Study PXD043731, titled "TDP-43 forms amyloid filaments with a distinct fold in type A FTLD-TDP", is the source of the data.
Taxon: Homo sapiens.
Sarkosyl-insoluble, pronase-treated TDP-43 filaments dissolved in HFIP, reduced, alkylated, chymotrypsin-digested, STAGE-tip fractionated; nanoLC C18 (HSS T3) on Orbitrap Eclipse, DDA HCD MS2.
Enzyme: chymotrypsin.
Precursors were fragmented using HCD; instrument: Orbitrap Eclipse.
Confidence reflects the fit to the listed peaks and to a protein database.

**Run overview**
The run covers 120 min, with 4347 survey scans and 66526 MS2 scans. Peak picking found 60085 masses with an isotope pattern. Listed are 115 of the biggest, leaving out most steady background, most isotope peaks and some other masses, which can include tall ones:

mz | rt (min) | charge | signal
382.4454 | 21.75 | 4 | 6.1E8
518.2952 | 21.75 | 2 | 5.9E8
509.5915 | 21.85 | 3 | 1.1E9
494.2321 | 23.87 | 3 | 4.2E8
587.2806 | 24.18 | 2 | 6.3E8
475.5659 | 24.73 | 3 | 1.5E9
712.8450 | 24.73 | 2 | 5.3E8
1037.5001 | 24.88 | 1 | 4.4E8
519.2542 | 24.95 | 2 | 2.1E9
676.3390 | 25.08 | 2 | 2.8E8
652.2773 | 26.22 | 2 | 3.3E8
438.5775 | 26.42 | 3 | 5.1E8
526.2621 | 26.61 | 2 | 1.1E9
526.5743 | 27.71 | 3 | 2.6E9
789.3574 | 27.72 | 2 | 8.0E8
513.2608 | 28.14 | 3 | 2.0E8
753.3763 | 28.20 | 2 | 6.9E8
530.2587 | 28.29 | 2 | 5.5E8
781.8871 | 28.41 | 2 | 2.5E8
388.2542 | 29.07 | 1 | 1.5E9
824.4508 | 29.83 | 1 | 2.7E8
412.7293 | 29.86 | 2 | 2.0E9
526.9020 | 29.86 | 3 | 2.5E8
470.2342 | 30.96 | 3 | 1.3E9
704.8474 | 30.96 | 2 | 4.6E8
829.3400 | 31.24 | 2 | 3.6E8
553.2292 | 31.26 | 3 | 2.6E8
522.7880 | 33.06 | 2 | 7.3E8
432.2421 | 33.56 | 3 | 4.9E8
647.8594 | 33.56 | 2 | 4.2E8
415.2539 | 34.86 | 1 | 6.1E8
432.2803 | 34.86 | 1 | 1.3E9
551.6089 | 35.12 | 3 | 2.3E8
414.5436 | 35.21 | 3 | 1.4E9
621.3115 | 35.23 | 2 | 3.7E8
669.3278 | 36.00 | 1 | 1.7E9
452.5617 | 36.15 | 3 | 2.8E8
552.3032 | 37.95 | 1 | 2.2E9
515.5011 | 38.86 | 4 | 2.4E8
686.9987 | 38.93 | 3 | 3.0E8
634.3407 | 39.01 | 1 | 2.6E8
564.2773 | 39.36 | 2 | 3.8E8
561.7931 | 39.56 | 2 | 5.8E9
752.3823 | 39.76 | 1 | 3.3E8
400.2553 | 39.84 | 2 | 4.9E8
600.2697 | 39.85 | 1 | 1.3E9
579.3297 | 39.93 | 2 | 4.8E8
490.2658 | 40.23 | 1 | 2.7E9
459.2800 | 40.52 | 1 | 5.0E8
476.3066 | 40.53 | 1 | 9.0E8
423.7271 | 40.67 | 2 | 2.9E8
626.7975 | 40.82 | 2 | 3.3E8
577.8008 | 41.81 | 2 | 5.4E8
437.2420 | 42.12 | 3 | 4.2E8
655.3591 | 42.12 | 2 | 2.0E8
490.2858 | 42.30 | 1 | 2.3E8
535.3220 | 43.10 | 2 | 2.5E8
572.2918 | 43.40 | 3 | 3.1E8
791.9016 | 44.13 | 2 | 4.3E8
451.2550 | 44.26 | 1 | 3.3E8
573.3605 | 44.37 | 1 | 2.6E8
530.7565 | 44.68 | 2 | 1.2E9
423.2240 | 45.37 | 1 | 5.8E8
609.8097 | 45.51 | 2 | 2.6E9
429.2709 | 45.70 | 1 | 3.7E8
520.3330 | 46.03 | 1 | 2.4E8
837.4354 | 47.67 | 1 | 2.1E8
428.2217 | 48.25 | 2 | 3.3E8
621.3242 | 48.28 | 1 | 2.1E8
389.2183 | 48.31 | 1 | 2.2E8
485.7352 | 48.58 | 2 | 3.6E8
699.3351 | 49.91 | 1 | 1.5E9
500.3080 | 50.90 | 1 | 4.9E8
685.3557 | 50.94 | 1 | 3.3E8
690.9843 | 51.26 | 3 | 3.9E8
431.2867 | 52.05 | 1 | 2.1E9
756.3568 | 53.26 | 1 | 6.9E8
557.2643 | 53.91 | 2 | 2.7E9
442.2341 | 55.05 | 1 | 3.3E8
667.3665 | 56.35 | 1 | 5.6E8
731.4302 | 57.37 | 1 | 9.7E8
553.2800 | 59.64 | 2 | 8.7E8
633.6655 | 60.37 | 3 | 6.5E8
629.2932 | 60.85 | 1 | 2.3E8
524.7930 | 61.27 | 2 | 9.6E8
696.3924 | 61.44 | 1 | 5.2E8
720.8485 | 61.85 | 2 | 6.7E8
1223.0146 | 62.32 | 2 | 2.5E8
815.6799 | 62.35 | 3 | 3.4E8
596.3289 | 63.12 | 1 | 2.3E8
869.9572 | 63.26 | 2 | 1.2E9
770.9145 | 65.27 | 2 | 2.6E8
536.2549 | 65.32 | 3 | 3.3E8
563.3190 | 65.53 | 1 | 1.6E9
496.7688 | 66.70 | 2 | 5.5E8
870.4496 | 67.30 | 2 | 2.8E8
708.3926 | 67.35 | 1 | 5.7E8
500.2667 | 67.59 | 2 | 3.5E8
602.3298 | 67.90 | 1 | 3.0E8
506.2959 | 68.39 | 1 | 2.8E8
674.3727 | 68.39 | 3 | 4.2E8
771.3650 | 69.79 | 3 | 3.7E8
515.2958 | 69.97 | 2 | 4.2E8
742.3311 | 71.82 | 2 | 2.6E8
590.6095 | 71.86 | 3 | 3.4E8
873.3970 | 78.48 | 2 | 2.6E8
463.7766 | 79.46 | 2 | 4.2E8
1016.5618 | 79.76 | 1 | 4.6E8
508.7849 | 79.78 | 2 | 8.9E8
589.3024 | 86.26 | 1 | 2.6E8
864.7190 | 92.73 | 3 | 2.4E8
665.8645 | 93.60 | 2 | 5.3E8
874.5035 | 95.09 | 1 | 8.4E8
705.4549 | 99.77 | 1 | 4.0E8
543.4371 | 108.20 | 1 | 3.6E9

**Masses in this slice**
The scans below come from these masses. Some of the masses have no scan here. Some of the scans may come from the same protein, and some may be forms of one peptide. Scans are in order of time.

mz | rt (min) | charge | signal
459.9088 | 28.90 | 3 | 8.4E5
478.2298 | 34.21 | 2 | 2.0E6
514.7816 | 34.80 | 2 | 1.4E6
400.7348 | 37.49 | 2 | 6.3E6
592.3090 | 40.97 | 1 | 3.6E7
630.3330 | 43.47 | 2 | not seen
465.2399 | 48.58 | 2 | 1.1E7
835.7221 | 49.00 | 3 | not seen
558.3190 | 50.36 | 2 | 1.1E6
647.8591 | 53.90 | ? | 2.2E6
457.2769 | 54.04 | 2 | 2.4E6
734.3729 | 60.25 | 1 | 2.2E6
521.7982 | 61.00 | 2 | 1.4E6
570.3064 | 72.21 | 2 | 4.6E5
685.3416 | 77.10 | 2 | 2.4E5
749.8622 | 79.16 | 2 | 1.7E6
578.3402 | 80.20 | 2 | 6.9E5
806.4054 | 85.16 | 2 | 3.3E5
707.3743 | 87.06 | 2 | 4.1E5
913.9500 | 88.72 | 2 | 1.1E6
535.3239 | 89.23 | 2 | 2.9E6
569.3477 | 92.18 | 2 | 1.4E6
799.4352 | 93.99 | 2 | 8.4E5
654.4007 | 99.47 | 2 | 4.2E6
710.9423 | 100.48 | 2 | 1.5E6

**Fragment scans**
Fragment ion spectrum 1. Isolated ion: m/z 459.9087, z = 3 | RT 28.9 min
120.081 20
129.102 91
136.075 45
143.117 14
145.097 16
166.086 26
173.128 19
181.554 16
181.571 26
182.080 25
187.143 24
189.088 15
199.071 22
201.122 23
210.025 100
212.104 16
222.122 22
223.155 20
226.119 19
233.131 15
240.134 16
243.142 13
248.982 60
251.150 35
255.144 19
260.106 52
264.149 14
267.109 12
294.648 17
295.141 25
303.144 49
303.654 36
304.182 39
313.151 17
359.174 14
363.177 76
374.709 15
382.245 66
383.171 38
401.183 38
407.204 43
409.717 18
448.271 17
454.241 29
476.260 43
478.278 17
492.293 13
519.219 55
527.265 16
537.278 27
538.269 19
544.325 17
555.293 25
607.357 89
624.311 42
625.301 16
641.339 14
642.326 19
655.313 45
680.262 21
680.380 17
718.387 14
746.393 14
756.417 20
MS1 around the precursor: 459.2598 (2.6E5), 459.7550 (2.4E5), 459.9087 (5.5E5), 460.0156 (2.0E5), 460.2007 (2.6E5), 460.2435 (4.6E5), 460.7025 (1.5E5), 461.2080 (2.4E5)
Assigned peaks: y3 = 382.245; y5 = 607.357; y5^2 = 304.182; y11^2 = 625.301; b2 = 243.142; b4 = 454.241; b5 = 555.293; b6 = 642.326; y4-H2O = 492.293; y6-H2O = 718.387; b2-NH3 = 226.119; b5-H2O = 537.278; b5-NH3 = 538.269; b6-H2O = 624.311; b6-NH3^2 = 313.151; int(PQH) = 363.177; int(PQHL) = 476.260
Best hit: KNPNTSEPQHLL
ID confidence: secure
Not ruled out: none

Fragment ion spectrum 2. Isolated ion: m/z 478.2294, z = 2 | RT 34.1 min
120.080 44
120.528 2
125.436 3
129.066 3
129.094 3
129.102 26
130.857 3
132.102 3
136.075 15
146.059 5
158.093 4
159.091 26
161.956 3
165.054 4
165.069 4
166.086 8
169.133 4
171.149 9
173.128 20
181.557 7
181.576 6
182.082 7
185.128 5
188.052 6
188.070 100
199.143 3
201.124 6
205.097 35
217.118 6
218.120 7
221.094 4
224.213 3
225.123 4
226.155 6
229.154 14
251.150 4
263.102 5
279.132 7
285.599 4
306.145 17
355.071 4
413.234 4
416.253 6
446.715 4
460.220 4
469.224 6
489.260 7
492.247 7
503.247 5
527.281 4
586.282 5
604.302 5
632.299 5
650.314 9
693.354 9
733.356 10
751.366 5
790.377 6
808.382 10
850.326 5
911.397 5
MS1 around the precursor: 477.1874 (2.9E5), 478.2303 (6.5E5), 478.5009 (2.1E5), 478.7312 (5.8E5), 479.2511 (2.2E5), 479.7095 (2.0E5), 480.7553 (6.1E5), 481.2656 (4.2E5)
Assigned peaks: y1 = 205.097; y2 = 306.145; y6 = 693.354; y7 = 808.382; b2 = 263.102; b4 = 492.247; b6 = 650.314; b7 = 751.366; y7-H2O = 790.377; b6-H2O = 632.299; b7-H2O = 733.356; p-H2O^2 = 469.224; immonium F = 120.080; immonium W = 159.091
Best hit: FDKTSATW
ID confidence: secure
Not ruled out: none

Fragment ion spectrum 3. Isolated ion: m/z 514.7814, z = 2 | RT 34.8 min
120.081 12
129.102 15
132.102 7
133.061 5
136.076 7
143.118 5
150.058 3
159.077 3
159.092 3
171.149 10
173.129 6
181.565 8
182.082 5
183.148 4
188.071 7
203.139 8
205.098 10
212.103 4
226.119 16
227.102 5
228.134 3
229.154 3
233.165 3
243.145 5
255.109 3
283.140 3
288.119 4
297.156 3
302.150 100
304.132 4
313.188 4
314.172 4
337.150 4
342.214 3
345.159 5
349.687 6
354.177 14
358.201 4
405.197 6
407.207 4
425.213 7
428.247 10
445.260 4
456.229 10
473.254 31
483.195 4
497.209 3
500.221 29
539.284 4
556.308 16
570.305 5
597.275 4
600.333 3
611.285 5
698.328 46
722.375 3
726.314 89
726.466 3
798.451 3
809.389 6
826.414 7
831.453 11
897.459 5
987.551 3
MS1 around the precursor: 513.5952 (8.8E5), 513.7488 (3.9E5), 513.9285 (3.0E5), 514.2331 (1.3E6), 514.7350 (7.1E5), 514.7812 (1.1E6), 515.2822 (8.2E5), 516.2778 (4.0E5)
Assigned peaks: y1 = 132.102; y2 = 203.139; y5 = 556.308; b2 = 243.145; b4 = 473.254; b5 = 570.305; b6^2 = 349.687; b8 = 897.459; y3-H2O = 313.188; y3-NH3 = 314.172; y5-NH3 = 539.284; b2-NH3 = 226.119; b4-NH3 = 456.229; b7-NH3 = 809.389; a4 = 445.260; int(NMV) = 345.159; int(PQQ) = 354.177; int(PQQA) = 425.213
Best hit: KNMVPQQAL
ID confidence: secure
Not ruled out: none

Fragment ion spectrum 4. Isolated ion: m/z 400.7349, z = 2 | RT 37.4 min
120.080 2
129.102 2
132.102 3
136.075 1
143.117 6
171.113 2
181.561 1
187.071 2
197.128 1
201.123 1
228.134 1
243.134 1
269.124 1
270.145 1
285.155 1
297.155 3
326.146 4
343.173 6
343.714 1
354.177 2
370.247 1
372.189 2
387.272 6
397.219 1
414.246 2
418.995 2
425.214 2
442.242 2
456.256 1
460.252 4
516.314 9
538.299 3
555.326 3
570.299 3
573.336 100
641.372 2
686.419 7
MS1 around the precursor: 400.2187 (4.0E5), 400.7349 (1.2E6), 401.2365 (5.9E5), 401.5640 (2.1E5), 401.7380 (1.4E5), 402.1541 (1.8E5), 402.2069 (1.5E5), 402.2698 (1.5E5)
Assigned peaks: y1 = 132.102; y3 = 387.272; y4 = 516.314; y5 = 573.336; y6 = 686.419; y6^2 = 343.714; b3 = 228.134; b4 = 285.155; b6 = 570.299; y3-NH3 = 370.247; y5-H2O = 555.326; int(GL-CO) = 143.117; int(GL) = 171.113; int(GE) = 187.071; int(GER) = 343.173; int(GERV) = 442.242; int(LGER) = 456.256
Best hit: GGLGERVL
ID confidence: secure
Not ruled out: none

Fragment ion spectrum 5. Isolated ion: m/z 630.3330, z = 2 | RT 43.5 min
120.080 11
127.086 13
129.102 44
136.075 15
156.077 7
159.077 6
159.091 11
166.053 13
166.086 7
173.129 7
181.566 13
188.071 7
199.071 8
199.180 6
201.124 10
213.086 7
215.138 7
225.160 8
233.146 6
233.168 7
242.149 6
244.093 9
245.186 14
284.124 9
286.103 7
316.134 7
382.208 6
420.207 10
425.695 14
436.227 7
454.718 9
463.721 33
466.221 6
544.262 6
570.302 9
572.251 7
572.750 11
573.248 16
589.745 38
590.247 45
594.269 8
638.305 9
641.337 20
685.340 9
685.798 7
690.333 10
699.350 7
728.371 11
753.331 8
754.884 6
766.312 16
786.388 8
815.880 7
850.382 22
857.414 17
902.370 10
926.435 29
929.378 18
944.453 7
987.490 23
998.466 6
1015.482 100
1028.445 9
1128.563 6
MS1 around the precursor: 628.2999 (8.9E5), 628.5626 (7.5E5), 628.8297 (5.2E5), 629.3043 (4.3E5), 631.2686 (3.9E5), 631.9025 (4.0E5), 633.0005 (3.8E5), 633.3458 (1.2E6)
Assigned peaks: y2 = 245.186; b6 = 570.302; b7 = 641.337; b8 = 728.371; b9 = 857.414; b10 = 944.453; b11 = 1015.482; b12 = 1128.563; b9-H2O^2 = 420.207; b10-H2O = 926.435; b10-H2O^2 = 463.721; b11-NH3 = 998.466; a11 = 987.490; int(AVA) = 242.149; int(AGD) = 244.093
Best hit: RAVAGDASESALL
ID confidence: secure
Not ruled out: none

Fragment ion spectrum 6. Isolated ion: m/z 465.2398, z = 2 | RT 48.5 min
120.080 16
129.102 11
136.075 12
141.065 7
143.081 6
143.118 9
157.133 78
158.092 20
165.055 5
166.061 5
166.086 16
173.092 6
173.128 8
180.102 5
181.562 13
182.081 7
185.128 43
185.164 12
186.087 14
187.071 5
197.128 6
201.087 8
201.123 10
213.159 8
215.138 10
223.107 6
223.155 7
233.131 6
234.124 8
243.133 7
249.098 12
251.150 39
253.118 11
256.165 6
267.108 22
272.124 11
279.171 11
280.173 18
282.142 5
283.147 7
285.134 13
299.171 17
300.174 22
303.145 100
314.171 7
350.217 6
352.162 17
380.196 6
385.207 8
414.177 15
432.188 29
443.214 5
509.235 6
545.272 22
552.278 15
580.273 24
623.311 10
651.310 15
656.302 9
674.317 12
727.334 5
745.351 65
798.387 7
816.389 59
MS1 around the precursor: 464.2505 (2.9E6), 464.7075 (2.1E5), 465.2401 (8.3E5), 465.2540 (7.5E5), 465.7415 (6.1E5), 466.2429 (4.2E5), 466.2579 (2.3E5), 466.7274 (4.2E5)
Assigned peaks: y1 = 166.086; y2 = 303.145; y3 = 432.188; y4 = 545.272; y5 = 674.317; y6 = 745.351; y7 = 816.389; b2 = 185.128; b3 = 256.165; b4 = 385.207; y2-H2O = 285.134; y3-H2O = 414.177; y5-H2O = 656.302; y6-H2O = 727.334; a2 = 157.133; int(AA) = 143.081; int(AE-CO) = 173.092; int(AE) = 201.087; int(EI-CO) = 215.138; int(EI) = 243.133; int(EH-H2O) = 249.098; int(EH) = 267.108; int(AAE) = 272.124; int(AEI) = 314.171; int(AEIE) = 443.214; int(EIEH) = 509.235; immonium F = 120.080
Best hit: IAAEIEHF
ID confidence: secure
Not ruled out: none

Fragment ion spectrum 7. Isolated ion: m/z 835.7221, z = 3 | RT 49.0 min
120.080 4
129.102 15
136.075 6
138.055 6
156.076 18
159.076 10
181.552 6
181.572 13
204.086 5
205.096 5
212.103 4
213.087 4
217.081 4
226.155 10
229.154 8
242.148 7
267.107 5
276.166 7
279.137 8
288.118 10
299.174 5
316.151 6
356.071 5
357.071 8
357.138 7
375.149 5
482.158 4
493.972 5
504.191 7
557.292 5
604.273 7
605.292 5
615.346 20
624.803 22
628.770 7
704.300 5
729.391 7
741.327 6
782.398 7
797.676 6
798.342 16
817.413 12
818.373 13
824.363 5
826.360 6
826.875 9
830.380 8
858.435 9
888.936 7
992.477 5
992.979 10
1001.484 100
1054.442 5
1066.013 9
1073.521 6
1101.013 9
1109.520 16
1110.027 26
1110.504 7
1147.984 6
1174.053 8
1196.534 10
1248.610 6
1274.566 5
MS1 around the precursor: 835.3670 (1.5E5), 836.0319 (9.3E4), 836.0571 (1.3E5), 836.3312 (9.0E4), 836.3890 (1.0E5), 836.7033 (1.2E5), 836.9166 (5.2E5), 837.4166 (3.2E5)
Assigned peaks: y2 = 276.166; y5 = 615.346; y6 = 729.391; y7 = 858.435; y9 = 1073.521; y15^2 = 888.936; y17^2 = 1001.484; y18^2 = 1066.013; y19^2 = 1109.520; y20^2 = 1174.053; b2 = 159.076; b3 = 288.118; b4 = 375.149; b5 = 504.191; b15^2 = 824.363; y5-H2O^2 = 299.174; y17-H2O^2 = 992.477; y17-NH3^2 = 992.979; y19-NH3^2 = 1101.013; b4-H2O = 357.138; int(NP) = 212.103; int(PD) = 213.087; int(ES) = 217.081; immonium F = 120.080; y19^2+i = 1110.027
Best hit: TGESEPQTRSPDFTNENPLETR
ID confidence: probable
Not ruled out: none

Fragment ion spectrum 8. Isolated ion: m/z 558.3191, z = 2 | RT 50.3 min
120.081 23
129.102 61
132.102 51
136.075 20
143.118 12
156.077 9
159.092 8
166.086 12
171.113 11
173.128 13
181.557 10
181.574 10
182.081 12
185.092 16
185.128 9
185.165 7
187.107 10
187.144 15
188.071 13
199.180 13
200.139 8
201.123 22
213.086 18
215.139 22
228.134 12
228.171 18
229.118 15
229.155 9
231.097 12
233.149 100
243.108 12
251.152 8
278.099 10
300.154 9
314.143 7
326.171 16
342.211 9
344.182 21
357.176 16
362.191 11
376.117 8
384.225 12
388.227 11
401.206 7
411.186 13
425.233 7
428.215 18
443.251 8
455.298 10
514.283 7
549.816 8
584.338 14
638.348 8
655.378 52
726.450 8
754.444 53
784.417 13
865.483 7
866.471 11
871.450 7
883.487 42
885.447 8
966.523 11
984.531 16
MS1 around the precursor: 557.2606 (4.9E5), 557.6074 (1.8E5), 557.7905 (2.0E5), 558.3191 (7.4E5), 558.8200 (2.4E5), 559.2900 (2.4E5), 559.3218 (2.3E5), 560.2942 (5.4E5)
Assigned peaks: y1 = 132.102; y2 = 233.149; y3 = 362.191; b2 = 228.171; b3 = 342.211; b4 = 455.298; b5 = 584.338; b6 = 655.378; b7 = 754.444; b8 = 883.487; b9 = 984.531; y2-H2O = 215.139; y3-H2O = 344.182; y4-H2O = 443.251; y5-H2O = 514.283; y8-NH3 = 871.450; b6-NH3 = 638.348; b8-H2O = 865.483; b8-NH3 = 866.471; b9-H2O = 966.523; a7 = 726.450; int(AV-CO) = 143.118; int(AV) = 171.113; int(NL-CO) = 200.139; int(VE-CO) = 201.123; int(ET-H2O) = 213.086; int(NL) = 228.134; int(VE) = 229.118; int(ET) = 231.097; int(EAV) = 300.154; int(NLE) = 357.176; int(NLEA) = 428.215
Best hit: VKNLEAVETL
ID confidence: secure
Not ruled out: none

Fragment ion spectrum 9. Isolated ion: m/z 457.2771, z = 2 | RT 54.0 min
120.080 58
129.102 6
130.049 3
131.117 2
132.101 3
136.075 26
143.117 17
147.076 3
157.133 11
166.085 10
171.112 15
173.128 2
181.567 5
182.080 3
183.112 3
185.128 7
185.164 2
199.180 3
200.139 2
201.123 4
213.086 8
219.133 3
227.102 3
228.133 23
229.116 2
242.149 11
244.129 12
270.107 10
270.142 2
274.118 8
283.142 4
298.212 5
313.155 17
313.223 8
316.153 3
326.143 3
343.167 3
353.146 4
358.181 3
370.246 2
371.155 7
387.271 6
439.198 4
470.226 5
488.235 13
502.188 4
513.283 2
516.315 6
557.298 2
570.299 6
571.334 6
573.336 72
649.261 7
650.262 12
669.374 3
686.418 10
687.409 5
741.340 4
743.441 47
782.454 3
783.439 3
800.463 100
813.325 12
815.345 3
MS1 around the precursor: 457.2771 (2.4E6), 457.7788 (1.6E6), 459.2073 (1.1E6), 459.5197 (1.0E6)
Relative to scan 4, this peptide measures about 113.08 Da heavier. Shared peaks include that scan's y1, y3, y4, y5 and y6.
Assigned peaks: y1 = 132.101; y3 = 387.271; y4 = 516.315; y5 = 573.336; y6 = 686.418; y7 = 743.441; y8 = 800.463; b2 = 171.112; b3 = 228.133; b8 = 782.454; y3-NH3 = 370.246; y8-NH3 = 783.439; a2 = 143.117; a3 = 200.139
Best hit: LGGLGERVL
ID confidence: secure
Not ruled out: none

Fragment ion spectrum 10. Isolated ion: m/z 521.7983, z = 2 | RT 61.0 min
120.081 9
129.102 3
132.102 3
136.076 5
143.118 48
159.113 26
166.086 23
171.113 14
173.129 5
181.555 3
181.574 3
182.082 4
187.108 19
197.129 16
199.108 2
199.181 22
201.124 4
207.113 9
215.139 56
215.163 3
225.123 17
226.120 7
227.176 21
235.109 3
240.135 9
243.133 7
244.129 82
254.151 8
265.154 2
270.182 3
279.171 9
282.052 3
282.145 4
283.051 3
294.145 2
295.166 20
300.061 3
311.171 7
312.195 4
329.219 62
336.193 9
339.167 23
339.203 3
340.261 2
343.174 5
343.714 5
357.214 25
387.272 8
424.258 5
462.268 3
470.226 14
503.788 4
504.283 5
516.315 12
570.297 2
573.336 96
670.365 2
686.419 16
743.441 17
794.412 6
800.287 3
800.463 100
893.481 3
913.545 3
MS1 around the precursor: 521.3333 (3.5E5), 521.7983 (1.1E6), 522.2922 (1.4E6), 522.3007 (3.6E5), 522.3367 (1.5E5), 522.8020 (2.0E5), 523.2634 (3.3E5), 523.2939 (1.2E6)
Compared with scan 9, this peptide measures about 129.04 Da heavier. The peaks in common include that scan's y1, y3, y4, y5, y6, y7 and y8.
Assigned peaks: y1 = 132.102; y3 = 387.272; y4 = 516.315; y5 = 573.336; y6 = 686.419; y6^2 = 343.714; y7 = 743.441; y8 = 800.463; y9 = 913.545; b2 = 243.133; b2-H2O = 225.123; b3-H2O = 282.145; b4-H2O = 339.167; b8-H2O = 794.412; b9-H2O = 893.481; a2 = 215.139; int(LG-CO) = 143.118; int(LG) = 171.113; int(GER) = 343.174
Best hit: ELGGLGERVL
ID confidence: secure
Not ruled out: none

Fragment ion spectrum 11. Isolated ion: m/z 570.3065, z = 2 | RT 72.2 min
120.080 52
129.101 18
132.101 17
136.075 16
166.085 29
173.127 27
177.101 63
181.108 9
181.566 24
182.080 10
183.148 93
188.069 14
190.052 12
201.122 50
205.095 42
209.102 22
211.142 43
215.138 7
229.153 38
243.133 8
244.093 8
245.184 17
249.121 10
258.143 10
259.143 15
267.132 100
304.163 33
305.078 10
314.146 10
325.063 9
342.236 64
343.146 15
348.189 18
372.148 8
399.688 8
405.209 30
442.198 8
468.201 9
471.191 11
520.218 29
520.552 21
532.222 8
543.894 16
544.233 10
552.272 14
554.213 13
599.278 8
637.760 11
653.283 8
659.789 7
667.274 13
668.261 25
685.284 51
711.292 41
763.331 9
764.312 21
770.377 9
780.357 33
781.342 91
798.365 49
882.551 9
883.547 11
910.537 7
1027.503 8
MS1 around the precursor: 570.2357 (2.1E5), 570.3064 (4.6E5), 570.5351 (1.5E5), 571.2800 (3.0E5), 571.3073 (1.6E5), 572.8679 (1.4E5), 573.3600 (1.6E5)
Assigned peaks: y1 = 132.101; y2 = 245.184; y3 = 342.236; b3 = 314.146; b4 = 442.198; b6 = 685.284; b7 = 798.365; b5-NH3 = 554.213; b6-H2O = 667.274; b6-NH3 = 668.261; b7-H2O = 780.357; b7-NH3 = 781.342; a7 = 770.377; int(NQE) = 372.148
Best hit: QANQENLPIL
ID confidence: secure
Not ruled out: none

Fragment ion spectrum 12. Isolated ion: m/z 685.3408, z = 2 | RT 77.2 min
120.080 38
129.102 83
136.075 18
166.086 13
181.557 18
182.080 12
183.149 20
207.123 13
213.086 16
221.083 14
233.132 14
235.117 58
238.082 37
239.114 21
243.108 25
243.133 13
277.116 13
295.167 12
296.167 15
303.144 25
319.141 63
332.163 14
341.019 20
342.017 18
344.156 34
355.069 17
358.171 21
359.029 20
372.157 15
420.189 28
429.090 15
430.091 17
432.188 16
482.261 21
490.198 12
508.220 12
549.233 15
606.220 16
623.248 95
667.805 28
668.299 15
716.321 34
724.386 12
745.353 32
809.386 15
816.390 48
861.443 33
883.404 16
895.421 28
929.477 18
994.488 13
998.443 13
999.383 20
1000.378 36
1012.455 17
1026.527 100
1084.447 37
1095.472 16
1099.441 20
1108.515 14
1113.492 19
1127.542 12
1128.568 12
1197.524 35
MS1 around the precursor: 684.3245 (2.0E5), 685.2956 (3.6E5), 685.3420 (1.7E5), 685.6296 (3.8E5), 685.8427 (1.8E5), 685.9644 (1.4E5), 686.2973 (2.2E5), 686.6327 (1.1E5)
Compared with scan 6, the neutral mass is about 440.20 Da heavier. Recurring here: that scan's y1, y2, y3, y6 and y7.
Assigned peaks: y1 = 166.086; y2 = 303.144; y3 = 432.188; y6 = 745.353; y7 = 816.390; y8 = 929.477; y9 = 1026.527; b3 = 243.108; b4 = 344.156; int(PIAAE) = 482.261; immonium F = 120.080
Best hit: GGQTPIAAEIEHF
ID confidence: secure
Not ruled out: none

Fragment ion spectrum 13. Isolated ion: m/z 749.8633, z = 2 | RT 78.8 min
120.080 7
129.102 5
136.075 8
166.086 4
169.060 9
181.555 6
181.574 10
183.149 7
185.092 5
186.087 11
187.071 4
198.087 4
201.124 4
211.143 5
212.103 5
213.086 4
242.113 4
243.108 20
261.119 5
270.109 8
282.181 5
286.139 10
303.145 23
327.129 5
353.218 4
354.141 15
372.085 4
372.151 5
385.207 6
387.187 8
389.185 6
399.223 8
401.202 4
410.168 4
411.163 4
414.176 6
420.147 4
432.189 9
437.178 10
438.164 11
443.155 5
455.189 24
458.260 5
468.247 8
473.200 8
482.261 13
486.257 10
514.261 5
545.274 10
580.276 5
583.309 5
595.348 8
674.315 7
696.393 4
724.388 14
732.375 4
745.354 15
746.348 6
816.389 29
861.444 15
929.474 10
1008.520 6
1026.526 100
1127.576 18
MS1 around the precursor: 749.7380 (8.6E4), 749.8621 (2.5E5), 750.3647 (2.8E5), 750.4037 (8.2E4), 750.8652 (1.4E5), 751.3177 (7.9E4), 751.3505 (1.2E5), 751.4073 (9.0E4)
Relative to scan 12, the neutral mass is about 129.05 Da heavier. The peaks in common include that scan's y1, y2, y3, y6, y7, y8 and y9. Shifted by that mass: scan 12's b3 to 372.151 (b4 here), b4 to 473.200 (b5 here).
Assigned peaks: y1 = 166.086; y2 = 303.145; y3 = 432.189; y4 = 545.274; y5 = 674.315; y6 = 745.354; y7 = 816.389; y8 = 929.474; y9 = 1026.526; y10 = 1127.576; b2 = 187.071; b4 = 372.151; b5 = 473.200; y3-H2O = 414.176; y9-H2O = 1008.520; b2-H2O = 169.060; b4-H2O = 354.141; b5-H2O = 455.189; int(PI-CO) = 183.149; int(GQ) = 186.087; int(PI) = 211.143; int(GGQ) = 243.108; int(PIA) = 282.181; int(PIAA) = 353.218; int(IAAE) = 385.207; int(PIAAE) = 482.261; int(PIAAEI) = 595.348; immonium F = 120.080
Best hit: EGGQTPIAAEIEHF
ID confidence: secure
Not ruled out: none

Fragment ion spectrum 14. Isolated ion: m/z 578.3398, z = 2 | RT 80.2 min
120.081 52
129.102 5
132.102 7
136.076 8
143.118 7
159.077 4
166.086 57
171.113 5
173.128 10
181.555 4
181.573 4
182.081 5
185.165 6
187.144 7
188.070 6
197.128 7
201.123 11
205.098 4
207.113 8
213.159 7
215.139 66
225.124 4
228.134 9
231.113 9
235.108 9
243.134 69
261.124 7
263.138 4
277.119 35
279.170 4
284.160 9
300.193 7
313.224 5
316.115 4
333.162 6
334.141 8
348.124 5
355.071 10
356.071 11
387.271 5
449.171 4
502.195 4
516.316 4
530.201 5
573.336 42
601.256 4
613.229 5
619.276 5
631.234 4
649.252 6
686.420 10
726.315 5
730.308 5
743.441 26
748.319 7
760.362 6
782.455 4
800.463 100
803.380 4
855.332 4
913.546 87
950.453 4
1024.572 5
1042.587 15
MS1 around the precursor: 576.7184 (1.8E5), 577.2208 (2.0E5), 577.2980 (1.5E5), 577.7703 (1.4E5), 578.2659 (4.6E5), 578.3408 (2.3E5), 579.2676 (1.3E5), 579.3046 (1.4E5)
Relative to scan 10, the neutral mass is about 113.08 Da heavier. Recurring here: that scan's y1, y3, y4, y5, y6, y7, y8 and y9.
Assigned peaks: y1 = 132.102; y3 = 387.271; y4 = 516.316; y5 = 573.336; y6 = 686.420; y7 = 743.441; y8 = 800.463; y9 = 913.546; y10 = 1042.587; b2 = 243.134; b10 = 1024.572; y2-H2O = 213.159; y8-H2O = 782.455; b2-H2O = 225.124; a2 = 215.139; int(LG-CO) = 143.118; int(LG) = 171.113; int(LGG) = 228.134
Best hit: LELGGLGERVL
ID confidence: secure
Not ruled out: none

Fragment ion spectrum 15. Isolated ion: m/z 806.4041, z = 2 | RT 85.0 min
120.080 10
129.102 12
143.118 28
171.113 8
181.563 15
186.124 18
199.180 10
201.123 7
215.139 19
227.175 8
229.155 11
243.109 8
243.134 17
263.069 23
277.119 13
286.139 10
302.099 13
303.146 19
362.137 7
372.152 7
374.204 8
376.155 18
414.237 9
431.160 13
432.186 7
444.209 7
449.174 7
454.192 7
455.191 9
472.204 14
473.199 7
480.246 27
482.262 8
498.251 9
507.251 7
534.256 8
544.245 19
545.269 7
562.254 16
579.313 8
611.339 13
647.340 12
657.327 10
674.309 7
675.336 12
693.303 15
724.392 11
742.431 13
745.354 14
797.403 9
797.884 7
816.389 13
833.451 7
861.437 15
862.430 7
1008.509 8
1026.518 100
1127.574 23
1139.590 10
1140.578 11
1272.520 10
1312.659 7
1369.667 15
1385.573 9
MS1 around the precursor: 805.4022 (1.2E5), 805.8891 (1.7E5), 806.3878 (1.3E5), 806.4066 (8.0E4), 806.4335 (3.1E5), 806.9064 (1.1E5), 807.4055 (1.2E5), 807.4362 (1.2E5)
Against scan 13, the neutral mass is about 113.08 Da heavier. The peaks in common include that scan's y2, y3, y4, y5, y6, y7, y9 and y10.
Assigned peaks: y2 = 303.146; y3 = 432.186; y4 = 545.269; y5 = 674.309; y6 = 745.354; y7 = 816.389; y9 = 1026.518; y10 = 1127.574; y12 = 1312.659; y13 = 1369.667; b2 = 243.134; y9-H2O = 1008.509; a2 = 215.139; p-H2O^2 = 797.403; p-NH3^2 = 797.884; int(GGQ) = 243.109; int(EGGQ) = 372.152; int(PIAAE) = 482.262; immonium F = 120.080
Best hit: LEGGQTPIAAEIEHF
ID confidence: secure
Not ruled out: none

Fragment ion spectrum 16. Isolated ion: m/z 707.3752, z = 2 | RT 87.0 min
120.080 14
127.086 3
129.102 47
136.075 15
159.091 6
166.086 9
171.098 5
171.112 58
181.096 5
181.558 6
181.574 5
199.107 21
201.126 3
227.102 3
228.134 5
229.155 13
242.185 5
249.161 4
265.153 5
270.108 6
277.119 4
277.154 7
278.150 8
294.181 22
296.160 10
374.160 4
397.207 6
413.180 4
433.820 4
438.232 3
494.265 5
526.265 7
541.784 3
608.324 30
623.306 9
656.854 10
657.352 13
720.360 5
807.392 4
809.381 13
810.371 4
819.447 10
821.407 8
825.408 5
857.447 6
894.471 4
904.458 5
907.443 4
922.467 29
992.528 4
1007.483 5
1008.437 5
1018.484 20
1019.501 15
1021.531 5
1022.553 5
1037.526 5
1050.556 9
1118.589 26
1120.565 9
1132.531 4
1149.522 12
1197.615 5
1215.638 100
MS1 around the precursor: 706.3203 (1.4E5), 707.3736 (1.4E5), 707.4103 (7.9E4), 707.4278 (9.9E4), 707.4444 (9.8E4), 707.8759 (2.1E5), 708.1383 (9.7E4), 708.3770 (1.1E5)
Assigned peaks: y1 = 166.086; y2 = 294.181; y6 = 819.447; y8 = 1021.531; y9 = 1118.589; y10 = 1215.638; y10^2 = 608.324; y11^2 = 656.854; b2 = 199.107; b3 = 296.160; b5 = 494.265; b8 = 821.407; b9 = 1007.483; b10 = 1120.565; y2-NH3 = 277.154; b2-H2O = 181.096; b3-H2O = 278.150; a2 = 171.112; int(PE) = 227.102; int(IK) = 242.185; int(PPTT) = 397.207; int(PEW) = 413.180; int(PEWI) = 526.265; int(PPTTPE) = 623.306; immonium F = 120.080; immonium W = 159.091; y11^2+i = 657.352
Best hit: TPPPTTPEWIKF
ID confidence: secure
Not ruled out: none

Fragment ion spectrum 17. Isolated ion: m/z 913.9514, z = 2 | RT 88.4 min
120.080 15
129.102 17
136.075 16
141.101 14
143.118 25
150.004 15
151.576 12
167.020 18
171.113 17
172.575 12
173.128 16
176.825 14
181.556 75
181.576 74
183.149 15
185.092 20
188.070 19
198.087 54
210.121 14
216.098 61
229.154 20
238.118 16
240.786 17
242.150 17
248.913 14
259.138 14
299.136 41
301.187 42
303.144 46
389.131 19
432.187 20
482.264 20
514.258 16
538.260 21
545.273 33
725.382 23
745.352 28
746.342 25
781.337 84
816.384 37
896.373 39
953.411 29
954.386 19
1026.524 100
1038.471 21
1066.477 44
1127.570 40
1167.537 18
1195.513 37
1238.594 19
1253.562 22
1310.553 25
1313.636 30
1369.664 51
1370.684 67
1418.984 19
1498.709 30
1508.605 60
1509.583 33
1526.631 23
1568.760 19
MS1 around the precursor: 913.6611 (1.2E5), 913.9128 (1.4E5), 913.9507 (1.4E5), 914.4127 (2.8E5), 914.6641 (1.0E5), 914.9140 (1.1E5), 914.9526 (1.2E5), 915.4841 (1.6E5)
Relative to scan 15, the neutral mass is about 215.09 Da heavier. Recurring here: scan 15's y2, y3, y4, y6, y7, y9, y10 and y13.
Assigned peaks: y2 = 303.144; y3 = 432.187; y4 = 545.273; y6 = 745.352; y7 = 816.384; y9 = 1026.524; y10 = 1127.570; y13 = 1369.664; y14 = 1498.709; b3 = 216.098; y11-NH3 = 1238.594; b3-H2O = 198.087; immonium F = 120.080
Best hit: ASGLEGGQTPIAAEIEHF
ID confidence: secure
Not ruled out: none

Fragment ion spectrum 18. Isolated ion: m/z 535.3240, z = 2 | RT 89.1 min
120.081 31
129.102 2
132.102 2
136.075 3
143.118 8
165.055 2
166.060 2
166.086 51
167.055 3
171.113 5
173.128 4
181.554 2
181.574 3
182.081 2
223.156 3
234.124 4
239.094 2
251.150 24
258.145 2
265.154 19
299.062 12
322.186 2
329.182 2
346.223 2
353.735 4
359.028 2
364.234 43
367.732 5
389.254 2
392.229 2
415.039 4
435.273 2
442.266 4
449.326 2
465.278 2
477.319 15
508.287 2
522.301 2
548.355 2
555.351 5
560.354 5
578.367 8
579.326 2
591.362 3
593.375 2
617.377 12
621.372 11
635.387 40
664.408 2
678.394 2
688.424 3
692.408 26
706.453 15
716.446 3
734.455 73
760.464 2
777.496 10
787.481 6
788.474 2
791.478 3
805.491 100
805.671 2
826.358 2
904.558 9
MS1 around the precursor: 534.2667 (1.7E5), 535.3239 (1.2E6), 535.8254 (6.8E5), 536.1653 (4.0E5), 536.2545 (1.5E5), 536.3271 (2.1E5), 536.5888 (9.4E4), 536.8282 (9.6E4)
Assigned peaks: y1 = 166.086; y2 = 265.154; b2 = 251.150; b3 = 364.234; b4 = 477.319; b5 = 578.367; b6 = 635.387; b7 = 734.455; b7^2 = 367.732; b8 = 805.491; b9 = 904.558; b3-H2O = 346.223; b5-H2O = 560.354; b6-H2O = 617.377; b7-H2O = 716.446; b8-H2O = 787.481; a2 = 223.156; a4 = 449.326; a8 = 777.496; int(VA-CO) = 143.118; int(VA) = 171.113; int(TGV) = 258.145; int(TGVA) = 329.182; int(HIIT) = 465.278; immonium F = 120.081
Best hit: IHIITGVAVF
ID confidence: secure
Not ruled out: none

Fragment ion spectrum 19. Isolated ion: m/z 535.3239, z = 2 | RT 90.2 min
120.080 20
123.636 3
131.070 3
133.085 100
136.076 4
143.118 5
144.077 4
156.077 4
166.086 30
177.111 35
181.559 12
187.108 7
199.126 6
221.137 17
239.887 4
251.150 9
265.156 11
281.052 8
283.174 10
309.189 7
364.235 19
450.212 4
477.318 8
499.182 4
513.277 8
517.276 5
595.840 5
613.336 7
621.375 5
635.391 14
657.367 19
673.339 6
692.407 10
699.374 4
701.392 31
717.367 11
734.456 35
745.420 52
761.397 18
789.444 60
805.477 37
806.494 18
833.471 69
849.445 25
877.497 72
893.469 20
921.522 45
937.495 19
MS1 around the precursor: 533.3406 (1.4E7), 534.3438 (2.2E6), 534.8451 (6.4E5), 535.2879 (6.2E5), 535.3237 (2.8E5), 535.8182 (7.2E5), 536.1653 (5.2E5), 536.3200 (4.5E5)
The same precursor as scan 18. The peaks in common include scan 18's b2, b3, b4, b6, b7, y1 and y2.
Assigned peaks: y1 = 166.086; y2 = 265.156; b2 = 251.150; b3 = 364.235; b4 = 477.318; b6 = 635.391; b7 = 734.456; b6-H2O^2 = 309.189; immonium F = 120.080
Best hit: IHIITGVAVF
ID confidence: secure
Not ruled out: none

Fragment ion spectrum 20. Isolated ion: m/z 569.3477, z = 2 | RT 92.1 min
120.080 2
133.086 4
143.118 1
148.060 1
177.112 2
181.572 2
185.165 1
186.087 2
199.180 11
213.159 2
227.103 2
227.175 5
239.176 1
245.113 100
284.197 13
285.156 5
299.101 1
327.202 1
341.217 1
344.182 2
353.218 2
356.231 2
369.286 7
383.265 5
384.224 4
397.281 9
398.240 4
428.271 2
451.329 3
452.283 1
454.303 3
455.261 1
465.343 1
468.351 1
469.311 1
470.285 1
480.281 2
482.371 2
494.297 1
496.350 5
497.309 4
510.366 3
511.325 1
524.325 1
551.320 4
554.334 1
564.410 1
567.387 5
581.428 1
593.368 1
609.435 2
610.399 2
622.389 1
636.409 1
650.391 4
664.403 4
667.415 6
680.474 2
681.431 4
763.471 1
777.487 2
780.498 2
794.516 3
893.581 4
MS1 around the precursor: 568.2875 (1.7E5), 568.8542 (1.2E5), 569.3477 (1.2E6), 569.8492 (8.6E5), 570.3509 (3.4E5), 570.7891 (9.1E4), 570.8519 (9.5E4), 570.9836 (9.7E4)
Assigned peaks: y1 = 148.060; y2 = 245.113; y3 = 344.182; b2 = 227.175; b3 = 284.197; b4 = 397.281; b5 = 510.366; b6 = 609.435; b7 = 680.474; b8 = 794.516; b9 = 893.581; y2-H2O = 227.103; b8-NH3 = 777.487; a2 = 199.180; a4 = 369.286; a5 = 482.371; int(IV-CO) = 185.165; int(AN) = 186.087; int(IV) = 213.159; int(VAN) = 285.156; int(GIIV) = 383.265; int(VANV) = 384.224; int(IVAN) = 398.240
Best hit: LIGIIVANVPE
ID confidence: secure
Not ruled out: none

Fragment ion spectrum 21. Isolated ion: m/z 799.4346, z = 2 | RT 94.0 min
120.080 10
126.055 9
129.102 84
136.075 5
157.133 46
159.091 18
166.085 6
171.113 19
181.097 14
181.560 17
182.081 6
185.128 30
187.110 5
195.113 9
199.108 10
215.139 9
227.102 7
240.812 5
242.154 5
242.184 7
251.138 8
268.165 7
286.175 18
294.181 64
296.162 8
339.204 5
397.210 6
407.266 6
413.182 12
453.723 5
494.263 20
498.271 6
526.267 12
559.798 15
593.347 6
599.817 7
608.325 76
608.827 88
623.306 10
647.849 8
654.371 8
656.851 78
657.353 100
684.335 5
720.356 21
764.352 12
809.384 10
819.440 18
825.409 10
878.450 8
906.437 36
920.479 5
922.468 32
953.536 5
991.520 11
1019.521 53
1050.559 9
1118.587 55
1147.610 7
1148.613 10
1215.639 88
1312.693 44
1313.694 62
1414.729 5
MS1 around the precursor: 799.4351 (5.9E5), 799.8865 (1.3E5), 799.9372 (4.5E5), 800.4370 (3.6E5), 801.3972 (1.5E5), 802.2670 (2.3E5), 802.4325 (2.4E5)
Compared with scan 16, the neutral mass is about 184.12 Da heavier. Recurring here: scan 16's y1, y2, y6, y9, y10, y10^2 and y11^2.
Assigned peaks: y1 = 166.085; y2 = 294.181; y3 = 407.266; y4 = 593.347; y6 = 819.440; y7 = 920.479; y9 = 1118.587; y9^2 = 559.798; y10 = 1215.639; y10^2 = 608.325; y11 = 1312.693; y11^2 = 656.851; b2 = 185.128; b3 = 286.175; y11-H2O^2 = 647.849; b3-H2O = 268.165; a2 = 157.133; int(TP-CO) = 171.113; int(TP-H2O) = 181.097; int(PP) = 195.113; int(TP) = 199.108; int(LT) = 215.139; int(PE) = 227.102; int(TPP) = 296.162; int(PPTT) = 397.210; int(PEW) = 413.182; int(PPPTT) = 494.263; int(PEWI) = 526.267; int(PPTTPE) = 623.306; immonium F = 120.080; immonium W = 159.091; y10^2+i = 608.827; y11^2+i = 657.353; y11+i = 1313.694
Best hit: ALTPPPTTPEWIKF
ID confidence: secure
Not ruled out: none

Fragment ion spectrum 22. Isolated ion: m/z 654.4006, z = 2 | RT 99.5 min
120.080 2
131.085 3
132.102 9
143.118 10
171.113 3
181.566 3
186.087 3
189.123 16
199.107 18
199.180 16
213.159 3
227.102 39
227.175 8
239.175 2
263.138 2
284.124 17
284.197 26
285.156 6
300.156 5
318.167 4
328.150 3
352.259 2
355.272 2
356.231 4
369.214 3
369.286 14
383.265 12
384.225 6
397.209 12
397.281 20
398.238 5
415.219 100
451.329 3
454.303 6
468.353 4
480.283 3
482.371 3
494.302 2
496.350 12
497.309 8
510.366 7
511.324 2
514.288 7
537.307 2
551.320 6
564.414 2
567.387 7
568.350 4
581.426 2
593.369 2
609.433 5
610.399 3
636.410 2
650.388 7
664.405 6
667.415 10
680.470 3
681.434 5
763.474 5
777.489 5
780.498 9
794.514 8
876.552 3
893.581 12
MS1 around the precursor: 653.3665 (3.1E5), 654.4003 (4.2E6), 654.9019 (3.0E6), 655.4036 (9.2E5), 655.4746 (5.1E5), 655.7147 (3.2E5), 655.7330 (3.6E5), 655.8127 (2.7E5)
Compared with scan 20, this peptide measures about 170.11 Da heavier. The peaks in common include that scan's b2, b3, b4, b5, b6, b7, b8 and b9. Shifted by that mass: scan 20's y1 to 318.167 (y3 here), y2 to 415.219 (y4 here), y3 to 514.288 (y5 here).
Assigned peaks: y1 = 132.102; y2 = 189.123; y3 = 318.167; y4 = 415.219; y5 = 514.288; b2 = 227.175; b3 = 284.197; b4 = 397.281; b5 = 510.366; b6 = 609.433; b7 = 680.470; b8 = 794.514; b9 = 893.581; y2-H2O = 171.113; y3-H2O = 300.156; y4-H2O = 397.209; b8-NH3 = 777.489; b9-NH3 = 876.552; a2 = 199.180; a4 = 369.286; a5 = 482.371; int(AN) = 186.087; int(PE-CO) = 199.107; int(IV) = 213.159; int(PE) = 227.102; int(PEG) = 284.124; int(VAN) = 285.156; int(GIIV) = 383.265; int(VANV) = 384.225; int(IVAN) = 398.238
Best hit: LIGIIVANVPEGL
ID confidence: secure
Not ruled out: none

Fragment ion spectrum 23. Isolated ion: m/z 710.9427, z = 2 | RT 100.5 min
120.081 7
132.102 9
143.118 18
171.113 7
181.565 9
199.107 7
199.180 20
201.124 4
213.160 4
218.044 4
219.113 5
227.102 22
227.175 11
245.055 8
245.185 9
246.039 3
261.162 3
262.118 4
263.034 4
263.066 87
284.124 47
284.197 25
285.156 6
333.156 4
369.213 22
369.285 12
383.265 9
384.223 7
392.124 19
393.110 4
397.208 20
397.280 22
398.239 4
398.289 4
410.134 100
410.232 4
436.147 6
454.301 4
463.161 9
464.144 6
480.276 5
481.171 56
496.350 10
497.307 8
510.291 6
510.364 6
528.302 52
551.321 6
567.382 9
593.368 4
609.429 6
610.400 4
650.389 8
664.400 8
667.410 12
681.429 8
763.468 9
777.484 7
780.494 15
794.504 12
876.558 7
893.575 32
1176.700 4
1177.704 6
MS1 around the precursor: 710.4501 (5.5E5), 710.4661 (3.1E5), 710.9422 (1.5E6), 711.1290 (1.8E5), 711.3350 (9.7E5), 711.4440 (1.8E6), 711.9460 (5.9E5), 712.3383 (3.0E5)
Against scan 22, this peptide measures about 113.08 Da heavier. Shared peaks include scan 22's b2, b3, b4, b5, b6, b8, b9 and y1. Shifted by that mass: that scan's y4 to 528.302 (y5 here).
Assigned peaks: y1 = 132.102; y2 = 245.185; y5 = 528.302; b2 = 227.175; b3 = 284.197; b4 = 397.280; b5 = 510.364; b6 = 609.429; b8 = 794.504; b9 = 893.575; b12 = 1176.700; y5-H2O = 510.291; b8-NH3 = 777.484; b9-NH3 = 876.558; a2 = 199.180; a4 = 369.285; int(PEG) = 284.124; int(VAN) = 285.156; int(GIIV) = 383.265; int(VANV) = 384.223; int(PEGL) = 397.208; int(IVAN) = 398.239; b12+i = 1177.704
Best hit: LIGIIVANVPEGLL
ID confidence: secure
Not ruled out: none

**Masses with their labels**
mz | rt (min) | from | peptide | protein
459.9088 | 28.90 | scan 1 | KNPNTSEPQHLL | ATP1A1
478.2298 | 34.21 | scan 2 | FDKTSATW | ATP1A1
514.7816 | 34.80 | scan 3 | KNMVPQQAL | ATP1A1 (or a close relative)
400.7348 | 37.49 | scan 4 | GGLGERVL | ATP1A1 (or a close relative)
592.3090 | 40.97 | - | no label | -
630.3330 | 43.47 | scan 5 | RAVAGDASESALL | ATP1A1
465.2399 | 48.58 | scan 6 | IAAEIEHF | ATP1A1 (or a close relative)
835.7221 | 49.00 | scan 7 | TGESEPQTRSPDFTNENPLETR | ATP1A1
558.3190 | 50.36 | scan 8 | VKNLEAVETL | ATP1A1 (or a close relative)
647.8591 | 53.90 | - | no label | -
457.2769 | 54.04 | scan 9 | LGGLGERVL | ATP1A1 (or a close relative)
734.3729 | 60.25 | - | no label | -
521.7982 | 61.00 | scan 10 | ELGGLGERVL | ATP1A1 (or a close relative)
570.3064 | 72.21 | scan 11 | QANQENLPIL | ATP1A1
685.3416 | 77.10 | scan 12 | GGQTPIAAEIEHF | ATP1A1
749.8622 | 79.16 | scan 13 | EGGQTPIAAEIEHF | ATP1A1
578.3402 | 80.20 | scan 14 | LELGGLGERVL | ATP1A1 (or a close relative)
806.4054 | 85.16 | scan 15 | LEGGQTPIAAEIEHF | ATP1A1
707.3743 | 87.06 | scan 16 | TPPPTTPEWIKF | ATP1A1
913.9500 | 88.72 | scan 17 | ASGLEGGQTPIAAEIEHF | ATP1A1
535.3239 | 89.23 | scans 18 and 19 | IHIITGVAVF | ATP1A1
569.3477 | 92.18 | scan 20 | LIGIIVANVPE | ATP1A1 (or a close relative)
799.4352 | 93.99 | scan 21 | ALTPPPTTPEWIKF | ATP1A1
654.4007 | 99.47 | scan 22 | LIGIIVANVPEGL | ATP1A1 (or a close relative)
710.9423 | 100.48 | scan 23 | LIGIIVANVPEGLL | ATP1A1 (or a close relative)

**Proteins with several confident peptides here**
- Scans 1, 2, 3, 4, 5, 6, 7, 8, 9, 10, 11, 12, 13, 14, 15, 16, 17, 18, 19, 20, 21, 22 and 23: 22 peptides of Sodium/potassium-transporting ATPase subunit alpha-1 (ATP1A1, P05023). These scans cover residues 79-92, 162-170, 219-240, 274-301, 324-337, 358-367, 411-418, 434-443, 445-457, 494-505 and 543-553 of its 1023 residues. 10 of the peptides could also come from a close relative.